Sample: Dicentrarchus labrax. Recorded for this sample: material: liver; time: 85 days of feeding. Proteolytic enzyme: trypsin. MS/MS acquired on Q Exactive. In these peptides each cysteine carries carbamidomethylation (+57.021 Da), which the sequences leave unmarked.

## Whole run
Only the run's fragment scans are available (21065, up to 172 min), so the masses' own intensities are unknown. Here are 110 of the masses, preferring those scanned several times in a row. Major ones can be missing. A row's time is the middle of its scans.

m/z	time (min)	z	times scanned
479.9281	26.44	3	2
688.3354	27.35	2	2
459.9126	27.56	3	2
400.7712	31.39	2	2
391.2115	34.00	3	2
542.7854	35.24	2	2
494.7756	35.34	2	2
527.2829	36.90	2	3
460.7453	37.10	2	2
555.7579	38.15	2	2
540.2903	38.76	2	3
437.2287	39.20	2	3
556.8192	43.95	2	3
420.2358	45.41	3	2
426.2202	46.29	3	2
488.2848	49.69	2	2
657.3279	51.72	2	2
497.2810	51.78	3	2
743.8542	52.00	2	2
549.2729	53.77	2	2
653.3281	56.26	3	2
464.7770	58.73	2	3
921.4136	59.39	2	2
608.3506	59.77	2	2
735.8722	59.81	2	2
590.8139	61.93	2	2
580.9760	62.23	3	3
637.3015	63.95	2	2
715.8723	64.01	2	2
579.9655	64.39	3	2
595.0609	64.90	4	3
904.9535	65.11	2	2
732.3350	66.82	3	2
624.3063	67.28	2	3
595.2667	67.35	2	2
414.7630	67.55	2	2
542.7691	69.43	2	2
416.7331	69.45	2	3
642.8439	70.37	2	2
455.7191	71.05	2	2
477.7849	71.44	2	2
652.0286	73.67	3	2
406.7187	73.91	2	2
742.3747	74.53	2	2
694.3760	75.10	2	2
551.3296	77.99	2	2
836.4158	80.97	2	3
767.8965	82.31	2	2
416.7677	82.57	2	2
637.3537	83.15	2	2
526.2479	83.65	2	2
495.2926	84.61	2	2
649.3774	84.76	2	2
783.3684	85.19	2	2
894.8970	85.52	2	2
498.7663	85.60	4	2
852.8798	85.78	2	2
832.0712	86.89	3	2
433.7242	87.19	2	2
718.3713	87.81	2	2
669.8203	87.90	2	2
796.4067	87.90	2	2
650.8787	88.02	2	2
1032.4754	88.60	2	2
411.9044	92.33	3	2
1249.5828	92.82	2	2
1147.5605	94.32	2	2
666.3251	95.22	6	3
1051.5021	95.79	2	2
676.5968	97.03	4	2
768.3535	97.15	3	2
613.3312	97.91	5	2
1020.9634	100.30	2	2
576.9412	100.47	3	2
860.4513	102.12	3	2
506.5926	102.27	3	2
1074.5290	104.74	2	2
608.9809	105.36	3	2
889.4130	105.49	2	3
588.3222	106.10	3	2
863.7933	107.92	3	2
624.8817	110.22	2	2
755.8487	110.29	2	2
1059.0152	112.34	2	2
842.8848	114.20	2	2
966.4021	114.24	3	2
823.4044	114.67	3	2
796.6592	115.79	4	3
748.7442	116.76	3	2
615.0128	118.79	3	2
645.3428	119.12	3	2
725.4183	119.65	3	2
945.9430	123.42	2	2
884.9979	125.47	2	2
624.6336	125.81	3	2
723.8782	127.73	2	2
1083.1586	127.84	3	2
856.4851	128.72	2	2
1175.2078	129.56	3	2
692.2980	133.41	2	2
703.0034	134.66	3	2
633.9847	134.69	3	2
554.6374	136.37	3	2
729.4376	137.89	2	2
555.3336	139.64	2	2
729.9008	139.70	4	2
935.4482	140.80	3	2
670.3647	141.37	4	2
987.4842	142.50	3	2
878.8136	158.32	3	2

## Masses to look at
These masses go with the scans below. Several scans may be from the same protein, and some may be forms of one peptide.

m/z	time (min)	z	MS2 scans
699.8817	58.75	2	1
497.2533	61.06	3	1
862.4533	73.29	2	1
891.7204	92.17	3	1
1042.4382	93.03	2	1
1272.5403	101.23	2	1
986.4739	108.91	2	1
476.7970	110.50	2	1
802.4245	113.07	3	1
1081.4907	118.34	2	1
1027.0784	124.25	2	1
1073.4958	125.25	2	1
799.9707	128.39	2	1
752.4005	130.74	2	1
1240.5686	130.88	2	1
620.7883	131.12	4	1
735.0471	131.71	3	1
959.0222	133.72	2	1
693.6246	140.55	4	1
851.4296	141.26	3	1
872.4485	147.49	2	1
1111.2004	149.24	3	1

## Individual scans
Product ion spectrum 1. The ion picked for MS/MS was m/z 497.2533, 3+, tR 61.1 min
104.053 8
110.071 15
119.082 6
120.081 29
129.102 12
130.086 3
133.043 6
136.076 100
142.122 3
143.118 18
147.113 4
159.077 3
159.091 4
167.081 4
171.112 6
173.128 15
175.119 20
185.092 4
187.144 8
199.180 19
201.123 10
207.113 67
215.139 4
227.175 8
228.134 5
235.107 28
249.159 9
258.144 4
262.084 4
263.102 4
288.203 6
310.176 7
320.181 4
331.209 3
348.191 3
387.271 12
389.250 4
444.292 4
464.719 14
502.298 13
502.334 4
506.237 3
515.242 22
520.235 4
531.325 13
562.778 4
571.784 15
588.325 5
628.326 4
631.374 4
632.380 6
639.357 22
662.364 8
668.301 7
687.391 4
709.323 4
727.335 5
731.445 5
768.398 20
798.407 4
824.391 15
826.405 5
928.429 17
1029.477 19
Interpretation: AYILTCEHDVLR
ID confidence: secure, 99%
Ions assigned:
H immonium 110.071
C(cam) immonium 133.043
Y immonium 136.076
y1 175.119
internal LT-CO 187.144
internal IL-CO 199.180
a2 207.113
internal LT 215.139
internal IL 227.175
b2 235.107
internal TC 262.084
y2 288.203
y5²⁺ 320.181
b3 348.191
y3 387.271
y7²⁺ 464.719
y4 502.298
y8-H2O²⁺ 506.237
y8²⁺ 515.242
y9-H2O²⁺ 562.778
y9²⁺ 571.784
y10²⁺ 628.326
y5 639.357
y6 768.398
y7 928.429
y8 1029.477

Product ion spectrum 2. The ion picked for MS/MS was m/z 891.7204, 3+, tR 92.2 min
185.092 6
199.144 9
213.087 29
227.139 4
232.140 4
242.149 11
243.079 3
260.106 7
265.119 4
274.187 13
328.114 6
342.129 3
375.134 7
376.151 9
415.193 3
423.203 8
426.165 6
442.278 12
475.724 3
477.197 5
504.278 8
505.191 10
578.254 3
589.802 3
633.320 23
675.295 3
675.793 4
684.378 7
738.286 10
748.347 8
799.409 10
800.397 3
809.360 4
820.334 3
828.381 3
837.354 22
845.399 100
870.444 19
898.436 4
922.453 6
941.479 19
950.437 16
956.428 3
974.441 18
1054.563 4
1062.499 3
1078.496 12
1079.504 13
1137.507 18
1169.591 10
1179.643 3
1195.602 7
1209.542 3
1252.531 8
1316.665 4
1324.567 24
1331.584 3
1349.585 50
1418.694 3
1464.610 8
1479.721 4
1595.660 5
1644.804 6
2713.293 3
Interpretation: KN(deam)GNYCVLQMDPDYEPDETEVR
ID confidence: favoured, 80%
Next best: KNGN(deam)YCVLQMDPDYEPDETEVR (outside chance, 15%)
Ions assigned (first sequence):
internal DP-CO 185.092
internal DP 213.087
internal LQ 242.149
internal CV 260.106
y2 274.187
internal DPD 328.114
internal EPD 342.129
internal QMD 375.134
internal PDY 376.151
b4 415.193
y7²⁺ 423.203
b8²⁺ 475.724
y4 504.278
internal PDYE 505.191
b5 578.254
y5 633.320
y11²⁺ 675.295
y11²⁺ M+1 675.793
b6 738.286
y6 748.347
a7 809.360
b7-NH3 820.334
y7-NH3 828.381
b7 837.354
y7 845.399
b8 950.437
y8-H2O 956.428
y8 974.441
b9 1078.496
b9 M+1 1079.504
y9 1137.507
b10 1209.542
y10 1252.531
b11 1324.567
y11-H2O 1331.584
y11 1349.585
y12 1464.610
y13 1595.660

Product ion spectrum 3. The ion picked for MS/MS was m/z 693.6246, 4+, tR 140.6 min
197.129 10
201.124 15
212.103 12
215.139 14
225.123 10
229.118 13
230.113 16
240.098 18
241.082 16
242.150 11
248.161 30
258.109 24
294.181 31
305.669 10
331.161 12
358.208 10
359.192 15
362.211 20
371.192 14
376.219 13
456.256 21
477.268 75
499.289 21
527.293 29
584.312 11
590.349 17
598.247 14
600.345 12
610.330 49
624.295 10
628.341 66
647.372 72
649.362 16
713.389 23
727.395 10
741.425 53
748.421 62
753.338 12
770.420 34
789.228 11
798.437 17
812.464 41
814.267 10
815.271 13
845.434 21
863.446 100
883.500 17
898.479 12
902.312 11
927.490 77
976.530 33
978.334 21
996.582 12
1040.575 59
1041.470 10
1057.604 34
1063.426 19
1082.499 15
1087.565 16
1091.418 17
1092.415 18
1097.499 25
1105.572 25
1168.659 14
Interpretation: RGLEATLADLKEQLQELDTGITQTK
ID confidence: secure, 99%
Ions assigned:
internal TL-H2O 197.129
internal DL-CO 201.124
internal TQ-H2O 212.103
internal TL 215.139
internal DL 229.118
internal TQ 230.113
internal EQ-H2O 240.098
internal QL 242.150
y2 248.161
internal EQ 258.109
b6-H2O²⁺ 305.669
internal TQT 331.161
y3-H2O 358.208
y3-NH3 359.192
b7-H2O²⁺ 362.211
internal EQL 371.192
y3 376.219
b4 456.256
y4 477.268
internal LKEQ 499.289
b5 527.293
y5 590.349
a6 600.345
b6-H2O 610.330
b6 628.341
y6 647.372
b12²⁺ 649.362
b13²⁺ 713.389
b7 741.425
y7 748.421
b8 812.464
y8-H2O 845.434
y8 863.446
b16²⁺ 898.479
b9 927.490
y9 976.530
b10 1040.575
y10-H2O 1087.565
y10 1105.572
b11 1168.659

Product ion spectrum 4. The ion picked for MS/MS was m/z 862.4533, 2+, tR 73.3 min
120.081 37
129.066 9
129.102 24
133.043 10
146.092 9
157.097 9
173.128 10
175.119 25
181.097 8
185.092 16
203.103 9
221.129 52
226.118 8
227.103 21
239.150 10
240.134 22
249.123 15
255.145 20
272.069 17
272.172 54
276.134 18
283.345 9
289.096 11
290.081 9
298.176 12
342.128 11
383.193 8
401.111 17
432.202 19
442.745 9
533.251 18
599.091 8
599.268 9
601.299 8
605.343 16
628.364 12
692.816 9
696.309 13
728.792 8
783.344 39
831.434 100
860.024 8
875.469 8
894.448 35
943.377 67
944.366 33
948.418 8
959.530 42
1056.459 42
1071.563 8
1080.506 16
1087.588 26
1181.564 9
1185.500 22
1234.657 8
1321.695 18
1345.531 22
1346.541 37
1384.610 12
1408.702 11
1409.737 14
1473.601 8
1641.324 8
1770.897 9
Interpretation: TTLSSFQKPEFSVPR
ID confidence: secure, 99%
Ions assigned:
F immonium 120.081
y1 175.119
b2-H2O 185.092
b2 203.103
y2-NH3 255.145
y2 272.172
b3-H2O 298.176
y5 605.343
y7 831.434
b8-H2O 875.469
y8 959.530
y9 1087.588
y10 1234.657
y11 1321.695
Likely interfering peptide: TFQCELCSYTCPR, 2+, precursor 861.36. Ions: b2 249.123, y3 432.202, y4 533.251, y5 696.309, y6 783.344, y7 943.377, y8 1056.459, y9 1185.500, y10 1345.531, y11 1473.601

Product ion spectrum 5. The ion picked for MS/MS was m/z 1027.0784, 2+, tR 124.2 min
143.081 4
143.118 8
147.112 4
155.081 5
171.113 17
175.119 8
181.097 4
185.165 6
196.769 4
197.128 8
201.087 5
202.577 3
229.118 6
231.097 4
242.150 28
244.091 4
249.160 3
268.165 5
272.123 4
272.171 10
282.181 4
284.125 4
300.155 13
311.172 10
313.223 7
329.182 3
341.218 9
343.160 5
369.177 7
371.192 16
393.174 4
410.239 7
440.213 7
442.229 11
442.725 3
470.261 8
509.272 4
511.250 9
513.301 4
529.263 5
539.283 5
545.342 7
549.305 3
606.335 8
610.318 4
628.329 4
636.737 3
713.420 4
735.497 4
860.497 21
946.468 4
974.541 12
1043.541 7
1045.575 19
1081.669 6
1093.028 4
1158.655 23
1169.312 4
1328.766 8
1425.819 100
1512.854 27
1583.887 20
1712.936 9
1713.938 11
Interpretation: VAAVEASPGIIANPFATGIVR
ID confidence: secure, 99%
Ions assigned:
internal AA 143.081
a2 143.118
internal PG 155.081
b2 171.113
y1 175.119
internal EA 201.087
internal VE 229.118
b3 242.150
internal PGI 268.165
internal AVE 300.155
a4 313.223
b4 341.218
internal AAVE 371.192
b5 470.261
y5 545.342
b7-H2O 610.318
b7 628.329
y14²⁺ 713.420
y8 860.497
y9 974.541
y10 1045.575
y11 1158.655
y13 1328.766
y14 1425.819
y15 1512.854
y16 1583.887
y17 1712.936
y17 M+1 1713.938

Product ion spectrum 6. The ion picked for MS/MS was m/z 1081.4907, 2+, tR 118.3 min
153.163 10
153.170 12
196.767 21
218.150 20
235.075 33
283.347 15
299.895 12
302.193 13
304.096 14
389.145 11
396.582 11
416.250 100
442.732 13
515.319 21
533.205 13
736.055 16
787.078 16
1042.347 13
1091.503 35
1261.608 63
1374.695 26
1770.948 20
Interpretation: M(ox)SSFGDFIAVSDVCDVPTAK
ID confidence: probable, 90%
Ions assigned:
y2 218.150
b2 235.075
b3-H2O 304.096
y4 416.250
y5 515.319
y10 1091.503
y12 1261.608
y13 1374.695

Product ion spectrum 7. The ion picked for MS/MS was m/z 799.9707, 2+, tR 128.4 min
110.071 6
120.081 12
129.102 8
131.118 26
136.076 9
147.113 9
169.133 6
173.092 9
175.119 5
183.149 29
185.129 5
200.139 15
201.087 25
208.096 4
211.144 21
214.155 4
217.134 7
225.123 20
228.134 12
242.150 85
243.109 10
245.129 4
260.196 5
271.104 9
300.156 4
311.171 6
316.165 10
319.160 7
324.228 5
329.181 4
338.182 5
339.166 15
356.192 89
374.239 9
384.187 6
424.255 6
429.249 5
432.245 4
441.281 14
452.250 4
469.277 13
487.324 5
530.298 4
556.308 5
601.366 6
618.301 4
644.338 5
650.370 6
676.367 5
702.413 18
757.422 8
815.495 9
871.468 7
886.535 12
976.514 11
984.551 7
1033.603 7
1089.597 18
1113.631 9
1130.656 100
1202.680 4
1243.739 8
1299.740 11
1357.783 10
Interpretation: LQNLPFALTNLNLK
ID confidence: secure, 99%
Ions assigned:
F immonium 120.081
y1-H2O 129.102
y1 147.113
internal LP-CO 183.149
internal AL 185.129
internal NL-CO 200.139
internal LP 211.144
a2 214.155
internal PF-CO 217.134
b2-NH3 225.123
internal NL 228.134
b2 242.150
internal QN 243.109
internal PF 245.129
y2 260.196
internal LTN-H2O 311.171
internal PFA 316.165
internal LTN 329.181
b3-H2O 338.182
b3-NH3 339.166
b3 356.192
y3 374.239
internal LPFA 429.249
a4 441.281
b4-NH3 452.250
b4 469.277
y4 487.324
internal PFALT 530.298
y5 601.366
internal PFALTN 644.338
y6 702.413
y7 815.495
y8 886.535
y9 1033.603
y10-NH3 1113.631
y10 1130.656
y11 1243.739
y12 1357.783

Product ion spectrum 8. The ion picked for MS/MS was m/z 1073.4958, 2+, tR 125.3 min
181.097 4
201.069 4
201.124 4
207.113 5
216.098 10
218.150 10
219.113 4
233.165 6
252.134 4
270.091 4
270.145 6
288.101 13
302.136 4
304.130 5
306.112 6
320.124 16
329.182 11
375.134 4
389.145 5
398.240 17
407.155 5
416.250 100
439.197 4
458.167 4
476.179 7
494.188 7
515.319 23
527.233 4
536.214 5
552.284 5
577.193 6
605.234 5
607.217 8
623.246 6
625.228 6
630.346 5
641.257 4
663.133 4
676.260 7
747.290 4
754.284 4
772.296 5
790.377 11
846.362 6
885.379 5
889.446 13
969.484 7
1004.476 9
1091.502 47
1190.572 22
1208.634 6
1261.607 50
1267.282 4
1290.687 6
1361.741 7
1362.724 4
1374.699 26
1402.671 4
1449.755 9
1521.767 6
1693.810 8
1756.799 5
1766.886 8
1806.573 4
Against scan 6, this peptide measures about 15.99 Da lighter. The peaks in common include scan 6's y2, y4, y5, y10, y12 and y13.
Interpretation: MSSFGDFIAVSDVCDVPTAK
ID confidence: secure, 99%
Ions assigned:
b2-H2O 201.069
y2-NH3 201.124
y2 218.150
internal PTA-H2O 252.134
internal PTA 270.145
b3-H2O 288.101
internal VSD 302.136
b3 306.112
internal FGD 320.124
internal DVC 375.134
y4-H2O 398.240
internal SFGD 407.155
y4 416.250
y5 515.319
b6-H2O 607.217
b6 625.228
y6 630.346
b7-H2O 754.284
b7 772.296
y7 790.377
b8 885.379
y8 889.446
y9 1004.476
y10 1091.502
y11 1190.572
y12 1261.607
y13 1374.699
y14 1521.767
y16 1693.810

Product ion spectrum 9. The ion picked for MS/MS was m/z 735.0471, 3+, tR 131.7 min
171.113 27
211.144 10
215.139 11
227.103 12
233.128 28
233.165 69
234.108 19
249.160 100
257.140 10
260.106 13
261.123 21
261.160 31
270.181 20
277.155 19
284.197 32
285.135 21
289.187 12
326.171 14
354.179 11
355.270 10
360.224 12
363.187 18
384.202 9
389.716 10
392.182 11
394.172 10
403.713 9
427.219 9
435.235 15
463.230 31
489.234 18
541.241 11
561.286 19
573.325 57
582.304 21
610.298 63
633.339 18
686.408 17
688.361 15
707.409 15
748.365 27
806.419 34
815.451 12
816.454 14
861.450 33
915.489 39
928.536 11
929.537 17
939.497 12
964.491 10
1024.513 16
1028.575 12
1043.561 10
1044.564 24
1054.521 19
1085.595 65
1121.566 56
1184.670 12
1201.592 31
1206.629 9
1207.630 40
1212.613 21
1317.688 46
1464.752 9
Interpretation: LYPEVHFPVPYLDCLAAAK
ID confidence: secure, 99%
Ions assigned:
a2 249.160
b2 277.155
y3 289.187
internal PEV 326.171
y4 360.224
internal VHF 384.202
internal YLD 392.182
internal PEVH 463.230
internal YPEV 489.234
y10²⁺ 561.286
internal PEVHF 610.298
y6 633.339
y7 748.365
y8 861.450
y9 1024.513
y10 1121.566
y12 1317.688
y13 1464.752

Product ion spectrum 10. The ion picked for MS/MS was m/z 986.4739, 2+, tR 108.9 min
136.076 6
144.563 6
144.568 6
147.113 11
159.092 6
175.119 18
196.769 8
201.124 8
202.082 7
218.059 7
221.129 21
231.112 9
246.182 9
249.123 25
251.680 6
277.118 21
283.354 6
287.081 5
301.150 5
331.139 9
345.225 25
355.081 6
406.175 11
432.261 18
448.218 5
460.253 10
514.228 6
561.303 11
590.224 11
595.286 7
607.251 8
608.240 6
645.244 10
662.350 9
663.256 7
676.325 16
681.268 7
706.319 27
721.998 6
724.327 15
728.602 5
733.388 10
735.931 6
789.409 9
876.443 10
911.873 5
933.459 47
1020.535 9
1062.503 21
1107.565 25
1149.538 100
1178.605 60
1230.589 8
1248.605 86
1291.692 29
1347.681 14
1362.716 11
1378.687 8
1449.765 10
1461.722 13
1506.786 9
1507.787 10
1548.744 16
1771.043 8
Interpretation: EFFSNVVSEGSLSEDAVR
ID confidence: probable, 90%
Ions assigned:
y1 175.119
internal SL 201.124
internal SN 202.082
a2 249.123
b2 277.118
internal SNV 301.150
y3 345.225
b3-H2O 406.175
internal FSNV 448.218
y4 460.253
b5-H2O 607.251
b5-NH3 608.240
y6 676.325
b6-H2O 706.319
b6 724.327
y7 789.409
y8 876.443
y9 933.459
y10 1062.503
y11 1149.538
y12-H2O 1230.589
y12 1248.605
y13 1347.681
y14 1461.722
y15 1548.744

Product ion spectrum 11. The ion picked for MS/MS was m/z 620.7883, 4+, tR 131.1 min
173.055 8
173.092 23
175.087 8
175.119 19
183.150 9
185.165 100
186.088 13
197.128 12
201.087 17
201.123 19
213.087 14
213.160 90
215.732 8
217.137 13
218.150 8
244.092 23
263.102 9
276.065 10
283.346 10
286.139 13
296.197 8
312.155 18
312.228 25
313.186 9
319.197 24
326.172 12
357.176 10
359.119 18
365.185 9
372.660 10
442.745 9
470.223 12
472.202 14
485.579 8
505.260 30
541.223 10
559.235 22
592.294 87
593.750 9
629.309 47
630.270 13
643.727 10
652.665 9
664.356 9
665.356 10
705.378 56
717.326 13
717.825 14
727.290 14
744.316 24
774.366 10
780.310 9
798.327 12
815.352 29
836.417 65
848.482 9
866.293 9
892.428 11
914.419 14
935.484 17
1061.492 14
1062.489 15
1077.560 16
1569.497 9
Interpretation: AEGSDVANAVLDGADCVMLSGETAK
ID confidence: secure, 99%
Ions assigned:
a2 173.092
b2 201.087
y2-NH3 201.123
y2 218.150
internal DGA 244.092
internal DVA 286.139
y3 319.197
internal LDGA 357.176
internal DGAD 359.119
y5 505.260
b6-H2O 541.223
b6 559.235
y6 592.294
b7 630.270
y7 705.378
b8-NH3 727.290
b8 744.316
b9-NH3 798.327
b9 815.352
y8 836.417
b10 914.419
y9 935.484

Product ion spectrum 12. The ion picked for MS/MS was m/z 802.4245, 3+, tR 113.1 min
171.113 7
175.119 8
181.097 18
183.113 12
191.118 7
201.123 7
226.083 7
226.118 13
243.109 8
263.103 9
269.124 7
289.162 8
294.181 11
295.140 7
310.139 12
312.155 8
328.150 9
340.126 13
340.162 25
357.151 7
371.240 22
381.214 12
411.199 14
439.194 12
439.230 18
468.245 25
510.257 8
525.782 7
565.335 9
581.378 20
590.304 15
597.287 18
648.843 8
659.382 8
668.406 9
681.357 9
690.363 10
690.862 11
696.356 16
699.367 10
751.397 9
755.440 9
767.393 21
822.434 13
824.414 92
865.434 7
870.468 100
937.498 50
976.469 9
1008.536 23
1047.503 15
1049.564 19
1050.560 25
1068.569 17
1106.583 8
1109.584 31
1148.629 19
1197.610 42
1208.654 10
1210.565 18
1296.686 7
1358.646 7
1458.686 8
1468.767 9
Interpretation: RLTPLSSDPTEVTAIGAVESSFK
ID confidence: secure, 99%
Ions assigned:
internal IG 171.113
internal LS-H2O 183.113
internal LS 201.123
y2 294.181
internal PTE-H2O 310.139
internal PTE 328.150
b3 371.240
y3 381.214
y4 468.245
b10-H2O²⁺ 525.782
b5 581.378
b11-H2O²⁺ 590.304
y5 597.287
b12²⁺ 648.843
b6 668.406
b13-H2O²⁺ 690.363
b13-H2O²⁺ M+1 690.862
y6 696.356
b13²⁺ 699.367
b7 755.440
y7 767.393
y8 824.414
b8 870.468
y9 937.498
y10 1008.536
b10-H2O 1050.560
b10 1068.569
y11 1109.584
b11 1197.610
y12 1208.654
b12 1296.686
b14 1468.767

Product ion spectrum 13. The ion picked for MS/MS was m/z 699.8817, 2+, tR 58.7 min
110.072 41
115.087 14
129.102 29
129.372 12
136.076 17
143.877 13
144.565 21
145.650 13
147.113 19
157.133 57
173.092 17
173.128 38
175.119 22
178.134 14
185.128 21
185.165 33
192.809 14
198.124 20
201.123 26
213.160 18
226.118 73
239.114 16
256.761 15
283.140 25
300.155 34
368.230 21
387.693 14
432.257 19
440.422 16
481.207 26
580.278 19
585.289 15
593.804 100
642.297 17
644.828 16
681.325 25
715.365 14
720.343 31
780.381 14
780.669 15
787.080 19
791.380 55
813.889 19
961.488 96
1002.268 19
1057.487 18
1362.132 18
Interpretation: VIPQGLACQSGLR
ID confidence: secure, 99%
Ions assigned:
y1 175.119
a2 185.165
b2 213.160
internal PQG 283.140
y4 432.257
y11-NH3²⁺ 585.289
y11²⁺ 593.804
y6 720.343
y7 791.380
y9 961.488

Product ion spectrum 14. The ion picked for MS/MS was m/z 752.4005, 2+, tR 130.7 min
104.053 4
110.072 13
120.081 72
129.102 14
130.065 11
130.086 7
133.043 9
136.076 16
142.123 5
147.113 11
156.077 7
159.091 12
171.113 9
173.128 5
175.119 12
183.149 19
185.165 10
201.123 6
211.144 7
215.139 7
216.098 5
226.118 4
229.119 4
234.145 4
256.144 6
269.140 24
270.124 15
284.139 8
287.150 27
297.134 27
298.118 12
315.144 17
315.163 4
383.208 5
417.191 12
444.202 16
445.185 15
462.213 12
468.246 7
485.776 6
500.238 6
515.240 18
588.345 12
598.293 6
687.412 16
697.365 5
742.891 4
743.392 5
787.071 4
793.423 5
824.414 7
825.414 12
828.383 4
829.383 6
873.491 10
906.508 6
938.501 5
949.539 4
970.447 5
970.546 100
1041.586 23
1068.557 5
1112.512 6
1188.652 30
Interpretation: QWFAPWVSQVVR with an M+1 precursor
ID confidence: secure, 99%
Ions assigned:
F immonium 120.081
W immonium 159.091
y1 175.119
internal SQ 216.098
internal PW-CO 256.144
internal PW 284.139
a2 287.150
b2-H2O 297.134
b2-NH3 298.118
b2 315.144
internal VSQ 315.163
internal PWV 383.208
b3-H2O 444.202
b3-NH3 445.185
b3 462.213
y8²⁺ 485.776
b4-H2O 515.240
y5 588.345
internal PWVSQ 598.293
y6 687.412
internal PWVSQV 697.365
p-H2O²⁺ 742.891
p-H2O²⁺ M+1 743.392
y7 873.491
y8 970.546
y9 1041.586
y10 1188.652

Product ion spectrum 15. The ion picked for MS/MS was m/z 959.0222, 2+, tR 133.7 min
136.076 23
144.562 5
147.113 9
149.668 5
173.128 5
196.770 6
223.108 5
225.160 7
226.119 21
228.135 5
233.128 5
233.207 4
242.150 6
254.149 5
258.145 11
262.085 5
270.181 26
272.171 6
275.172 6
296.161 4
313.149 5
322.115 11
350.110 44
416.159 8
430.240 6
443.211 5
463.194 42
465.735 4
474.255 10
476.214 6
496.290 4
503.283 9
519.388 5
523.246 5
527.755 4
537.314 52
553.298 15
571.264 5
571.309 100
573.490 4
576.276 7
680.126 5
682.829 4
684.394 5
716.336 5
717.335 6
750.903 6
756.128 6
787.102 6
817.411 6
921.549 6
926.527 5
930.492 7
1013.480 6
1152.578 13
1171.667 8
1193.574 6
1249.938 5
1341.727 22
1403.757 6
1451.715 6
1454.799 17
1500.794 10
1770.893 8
Interpretation: VGIFPQSYVELLPPTEK
ID confidence: secure, 99%
Ions assigned:
Y immonium 136.076
y1 147.113
y2-H2O 258.145
b3 270.181
internal PPT 296.161
internal PQS 313.149
y4 474.255
internal PQSY 476.214
b5-H2O 496.290
y5-H2O 553.298
y5 571.309
y6 684.394
y13²⁺ 750.903
y8 926.527
y12 1403.757
y13 1500.794

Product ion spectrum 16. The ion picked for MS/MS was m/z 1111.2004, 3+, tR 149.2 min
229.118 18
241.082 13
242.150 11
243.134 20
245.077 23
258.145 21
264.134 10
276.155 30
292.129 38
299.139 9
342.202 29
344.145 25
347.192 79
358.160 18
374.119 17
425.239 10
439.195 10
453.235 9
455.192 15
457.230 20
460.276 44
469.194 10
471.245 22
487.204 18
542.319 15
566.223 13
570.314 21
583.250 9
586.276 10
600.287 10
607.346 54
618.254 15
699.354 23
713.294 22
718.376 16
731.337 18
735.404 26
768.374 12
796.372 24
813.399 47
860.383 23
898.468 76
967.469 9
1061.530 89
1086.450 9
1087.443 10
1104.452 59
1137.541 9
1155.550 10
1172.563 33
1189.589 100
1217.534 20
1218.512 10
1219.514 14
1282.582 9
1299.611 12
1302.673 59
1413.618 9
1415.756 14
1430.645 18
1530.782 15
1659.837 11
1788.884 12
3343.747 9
Interpretation: LLDEVENPGSTSGMLEEDLIQYYQFLAEK
ID confidence: secure, 99%
Ions assigned:
internal LD 229.118
internal IQ 242.150
internal LE 243.134
internal DE 245.077
y2-H2O 258.145
internal QY-CO 264.134
y2 276.155
internal QY 292.129
b3 342.202
internal DEV 344.145
y3 347.192
internal LDE 358.160
internal EED 374.119
internal YQF 439.195
b4-H2O 453.235
internal QYY 455.192
internal LDEV 457.230
y4 460.276
b4 471.245
internal LEED 487.204
a5 542.319
b5 570.314
internal QYYQ 583.250
y5 607.346
b6 699.354
y6-NH3 718.376
y6 735.404
b7-NH3 796.372
b7 813.399
y7 898.468
b9 967.469
y8 1061.530
b11-H2O 1137.541
b11 1155.550
y9-NH3 1172.563
y9 1189.589
b13-NH3 1282.582
b13 1299.611
y10 1302.673
b14-NH3 1413.618
y11 1415.756
b14 1430.645
y12 1530.782
y13 1659.837
y14 1788.884

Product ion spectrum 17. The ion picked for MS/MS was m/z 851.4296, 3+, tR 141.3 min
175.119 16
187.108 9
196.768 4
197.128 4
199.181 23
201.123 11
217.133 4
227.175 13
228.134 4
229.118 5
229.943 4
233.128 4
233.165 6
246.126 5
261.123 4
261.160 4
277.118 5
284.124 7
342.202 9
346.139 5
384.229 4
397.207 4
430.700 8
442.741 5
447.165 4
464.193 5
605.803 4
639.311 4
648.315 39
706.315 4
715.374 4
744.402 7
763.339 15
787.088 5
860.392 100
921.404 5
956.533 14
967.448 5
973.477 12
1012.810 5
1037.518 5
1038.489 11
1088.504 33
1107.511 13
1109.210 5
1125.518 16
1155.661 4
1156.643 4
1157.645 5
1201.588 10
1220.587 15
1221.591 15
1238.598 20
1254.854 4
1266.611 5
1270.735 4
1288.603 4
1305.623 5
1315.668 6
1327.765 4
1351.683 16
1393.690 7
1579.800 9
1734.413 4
Interpretation: SVSVDLNHDASLLIDIPDALCER
ID confidence: secure, 99%
Ions assigned:
y1 175.119
b2 187.108
internal LL-CO 199.181
internal SL 201.123
internal LL 227.175
internal LN 228.134
internal DL 229.118
internal PDA 284.124
internal LID 342.202
internal IPDA 397.207
y7²⁺ 430.700
y3-NH3 447.165
y3 464.193
y5 648.315
y6 763.339
y7 860.392
b9 967.448
y8 973.477
b10 1038.489
y9 1088.504
b11-H2O 1107.511
b11 1125.518
y10 1201.588
b12-H2O 1220.587
b12-H2O M+1 1221.591
b12 1238.598
b13 1351.683
b15 1579.800

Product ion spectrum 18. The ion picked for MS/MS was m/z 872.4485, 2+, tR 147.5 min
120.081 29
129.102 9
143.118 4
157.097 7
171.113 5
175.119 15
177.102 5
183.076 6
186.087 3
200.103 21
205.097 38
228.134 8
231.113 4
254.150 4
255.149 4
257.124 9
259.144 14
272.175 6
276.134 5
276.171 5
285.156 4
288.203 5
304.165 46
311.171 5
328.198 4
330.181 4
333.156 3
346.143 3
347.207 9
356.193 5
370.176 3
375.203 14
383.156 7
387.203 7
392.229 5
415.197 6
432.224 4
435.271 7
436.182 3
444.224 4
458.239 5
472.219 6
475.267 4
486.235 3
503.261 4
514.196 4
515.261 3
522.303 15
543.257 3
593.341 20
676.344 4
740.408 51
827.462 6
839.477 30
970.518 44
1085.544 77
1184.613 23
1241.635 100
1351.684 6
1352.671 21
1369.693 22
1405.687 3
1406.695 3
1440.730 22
Interpretation: FGVAQGVDMVFASFIR
ID confidence: secure, 99%
Ions assigned:
F immonium 120.081
internal GV-CO 129.102
internal VA-CO 143.118
internal GV 157.097
internal VA 171.113
y1 175.119
a2 177.102
internal QG 186.087
internal AQ 200.103
b2 205.097
internal GVA 228.134
internal AQG 257.124
a3 276.171
internal QGV 285.156
y2 288.203
b3 304.165
internal VDM 346.143
a4 347.207
internal GVAQ 356.193
b4 375.203
y3 435.271
a5 475.267
b5-NH3 486.235
b5 503.261
y4 522.303
b6-NH3 543.257
y5 593.341
y12-H2O²⁺ 676.344
y6 740.408
y7 839.477
y8 970.518
y9 1085.544
y10 1184.613
y11 1241.635
y12-H2O 1351.684
y12-NH3 1352.671
y12 1369.693
y13 1440.730

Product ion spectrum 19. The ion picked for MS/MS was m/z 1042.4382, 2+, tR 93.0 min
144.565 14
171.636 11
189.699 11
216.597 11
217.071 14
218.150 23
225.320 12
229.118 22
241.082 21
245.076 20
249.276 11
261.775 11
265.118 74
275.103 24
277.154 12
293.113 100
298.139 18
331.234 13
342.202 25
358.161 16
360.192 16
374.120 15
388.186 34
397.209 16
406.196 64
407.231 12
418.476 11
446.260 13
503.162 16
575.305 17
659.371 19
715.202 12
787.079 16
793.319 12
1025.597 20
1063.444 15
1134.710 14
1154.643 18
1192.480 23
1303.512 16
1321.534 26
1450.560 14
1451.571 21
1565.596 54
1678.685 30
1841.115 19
Interpretation: EYLLDEEEDDEEEDLAK
ID confidence: secure, 99%
Ions assigned:
y2 218.150
internal LD 229.118
internal DE 245.076
a2 265.118
b2-H2O 275.103
internal YL 277.154
b2 293.113
y3 331.234
internal LLD 342.202
internal LDE 358.161
internal DEE 374.120
b3-H2O 388.186
b3 406.196
y4 446.260
internal DEEE 503.162
y5 575.305
y9 1063.444
y10 1192.480
y11-H2O 1303.512
y11 1321.534
y12 1450.560
y12 M+1 1451.571
y13 1565.596
y14 1678.685

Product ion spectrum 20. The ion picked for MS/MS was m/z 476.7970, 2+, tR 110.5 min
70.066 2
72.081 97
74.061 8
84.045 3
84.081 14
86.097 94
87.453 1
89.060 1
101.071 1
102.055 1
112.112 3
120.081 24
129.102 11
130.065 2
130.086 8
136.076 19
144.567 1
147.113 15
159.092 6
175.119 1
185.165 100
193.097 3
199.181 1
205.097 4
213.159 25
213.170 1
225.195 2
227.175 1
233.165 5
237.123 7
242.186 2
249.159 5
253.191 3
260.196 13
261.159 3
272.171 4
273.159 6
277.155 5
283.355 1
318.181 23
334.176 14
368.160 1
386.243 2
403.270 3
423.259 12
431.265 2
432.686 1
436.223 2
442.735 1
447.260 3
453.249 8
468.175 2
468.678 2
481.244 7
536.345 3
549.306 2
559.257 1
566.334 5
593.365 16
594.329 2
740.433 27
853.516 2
Interpretation: VLFGLYLK
ID confidence: secure, 99%
Ions assigned:
V immonium 72.081
K-NH3 immonium 84.081
L/I immonium 86.097
F immonium 120.081
y1-H2O 129.102
y1-NH3 130.086
Y immonium 136.076
y1 147.113
a2 185.165
internal FG 205.097
b2 213.159
internal LF-CO 233.165
y2-H2O 242.186
internal LY-CO 249.159
y2 260.196
internal LF 261.159
internal LY 277.155
internal LFG 318.181
internal GLY 334.176
y3 423.259
internal LFGL 431.265
internal GLYL 447.260
internal FGLY 481.244
y4 536.345
y5 593.365
y6 740.433
y7 853.516

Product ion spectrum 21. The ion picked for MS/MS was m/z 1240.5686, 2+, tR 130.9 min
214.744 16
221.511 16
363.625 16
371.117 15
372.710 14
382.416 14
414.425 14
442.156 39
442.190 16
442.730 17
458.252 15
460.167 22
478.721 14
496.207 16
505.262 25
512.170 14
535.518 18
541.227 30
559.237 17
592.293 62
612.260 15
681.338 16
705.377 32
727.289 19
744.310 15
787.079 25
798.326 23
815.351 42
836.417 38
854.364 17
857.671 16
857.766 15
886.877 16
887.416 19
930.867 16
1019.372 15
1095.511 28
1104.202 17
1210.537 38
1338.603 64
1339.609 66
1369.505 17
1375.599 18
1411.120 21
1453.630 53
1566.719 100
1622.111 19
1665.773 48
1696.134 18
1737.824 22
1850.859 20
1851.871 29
Same neutral mass as scan 11, in a different charge state and at about the same time. Recurring here: scan 11's b6, b8, b9, y5, y6, y7 and y8.
Interpretation: AEGSDVANAVLDGADCVMLSGETAK
ID confidence: secure, 99%
Ions assigned:
b5-H2O 442.156
b5 460.167
y5 505.262
b6-H2O 541.227
b6 559.237
y6 592.293
b7-H2O 612.260
y7 705.377
b8-NH3 727.289
b8 744.310
b9-NH3 798.326
b9 815.351
y8 836.417
y10 1095.511
y11 1210.537
y13 1338.603
y13 M+1 1339.609
y14 1453.630
y15 1566.719
y16 1665.773
y18 1850.859
y18 M+1 1851.871

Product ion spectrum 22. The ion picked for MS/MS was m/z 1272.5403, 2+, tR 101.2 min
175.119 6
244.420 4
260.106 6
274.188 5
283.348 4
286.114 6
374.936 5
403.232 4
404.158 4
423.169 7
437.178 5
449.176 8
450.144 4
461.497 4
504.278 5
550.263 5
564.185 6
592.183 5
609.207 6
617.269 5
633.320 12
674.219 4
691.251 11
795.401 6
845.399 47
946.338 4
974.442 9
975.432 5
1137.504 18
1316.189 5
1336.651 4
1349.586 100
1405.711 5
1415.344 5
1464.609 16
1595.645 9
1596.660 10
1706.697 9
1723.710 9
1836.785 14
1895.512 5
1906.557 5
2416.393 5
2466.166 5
Interpretation: NGNYCVLQMDPDYEPDETEVR
ID confidence: secure, 99%
Ions assigned:
y1 175.119
internal CV 260.106
y2 274.188
b3 286.114
y3 403.232
internal YCV 423.169
b4 449.176
y4 504.278
b5-NH3 592.183
b5 609.207
y5 633.320
b6-NH3 691.251
y7 845.399
y8 974.442
y9 1137.504
y11 1349.586
y12 1464.609
y13 1595.645
y13 M+1 1596.660
y14-NH3 1706.697
y14 1723.710
y15 1836.785

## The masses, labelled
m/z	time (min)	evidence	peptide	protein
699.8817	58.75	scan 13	VIPQGLACQSGLR	Protein scribble homolog (A0A8C4F9Y3)
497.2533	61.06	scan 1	AYILTCEHDVLR	Tumor necrosis factor ligand superfamily member 10 (A0A8C4H9Z6)
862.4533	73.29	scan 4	TTLSSFQKPEFSVPR	Sorting nexin 5 (A0A8C4DFI5)
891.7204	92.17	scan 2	KN(deam)GNYCVLQMDPDYEPDETEVR (site uncertain)	atic
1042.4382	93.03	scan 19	EYLLDEEEDDEEEDLAK	Protein scribble homolog (A0A8C4F9Y3)
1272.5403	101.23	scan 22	NGNYCVLQMDPDYEPDETEVR	atic
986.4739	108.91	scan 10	EFFSNVVSEGSLSEDAVR	atic
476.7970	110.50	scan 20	VLFGLYLK	atic
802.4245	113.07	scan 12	RLTPLSSDPTEVTAIGAVESSFK	pklr
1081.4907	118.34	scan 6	M(ox)SSFGDFIAVSDVCDVPTAK	atic
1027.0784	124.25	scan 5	VAAVEASPGIIANPFATGIVR	Protein scribble homolog (A0A8C4F9Y3)
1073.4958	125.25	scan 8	MSSFGDFIAVSDVCDVPTAK	atic
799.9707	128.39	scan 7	LQNLPFALTNLNLK	Protein scribble homolog (A0A8C4F9Y3)
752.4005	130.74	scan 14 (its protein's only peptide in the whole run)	QWFAPWVSQVVR with an M+1 precursor	Alpha-mannosidase (A0A8C4GJ94) (rests on one peptide)
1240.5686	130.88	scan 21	AEGSDVANAVLDGADCVMLSGETAK	pklr
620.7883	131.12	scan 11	AEGSDVANAVLDGADCVMLSGETAK	pklr
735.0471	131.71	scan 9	LYPEVHFPVPYLDCLAAAK	Tumor necrosis factor ligand superfamily member 10 (A0A8C4H9Z6)
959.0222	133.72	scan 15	VGIFPQSYVELLPPTEK	Sorbin and SH3 domain-containing protein 1 (A0A8P4JUU5)
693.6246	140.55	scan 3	RGLEATLADLKEQLQELDTGITQTK	lmnb1
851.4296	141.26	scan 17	SVSVDLNHDASLLIDIPDALCER	Sorting nexin 5 (A0A8C4DFI5)
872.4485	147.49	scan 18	FGVAQGVDMVFASFIR	pklr
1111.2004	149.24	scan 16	LLDEVENPGSTSGMLEEDLIQYYQFLAEK	sel1l

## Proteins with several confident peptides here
- Scans 1 and 9: 2 peptides of Tumor necrosis factor ligand superfamily member 10 (A0A8C4H9Z6). These scans cover residues 154-172 and 346-357 of its 738 residues.
- Scans 2, 6, 8, 10, 20 and 22: 5 peptides of Bifunctional purine biosynthesis protein ATIC (atic, A0A8C4HXH0). These scans cover residues 312-331, 358-387 and 398-415 of its 591 residues.
- Scans 4 and 17: 2 peptides of Sorting nexin 5 (A0A8C4DFI5). These scans cover residues 73-95 and 106-120 of its 457 residues.
- Scans 5, 7, 13 and 19: 4 peptides of Protein scribble homolog (A0A8C4F9Y3). These scans cover residues 370-383, 1025-1037, 1181-1201 and 1453-1469 of its 1765 residues.
- Scans 11, 12, 18 and 21: 3 peptides of Pyruvate kinase (pklr, A0A8C4GJQ6). These scans cover residues 277-292, 389-413 and 446-468 of its 577 residues.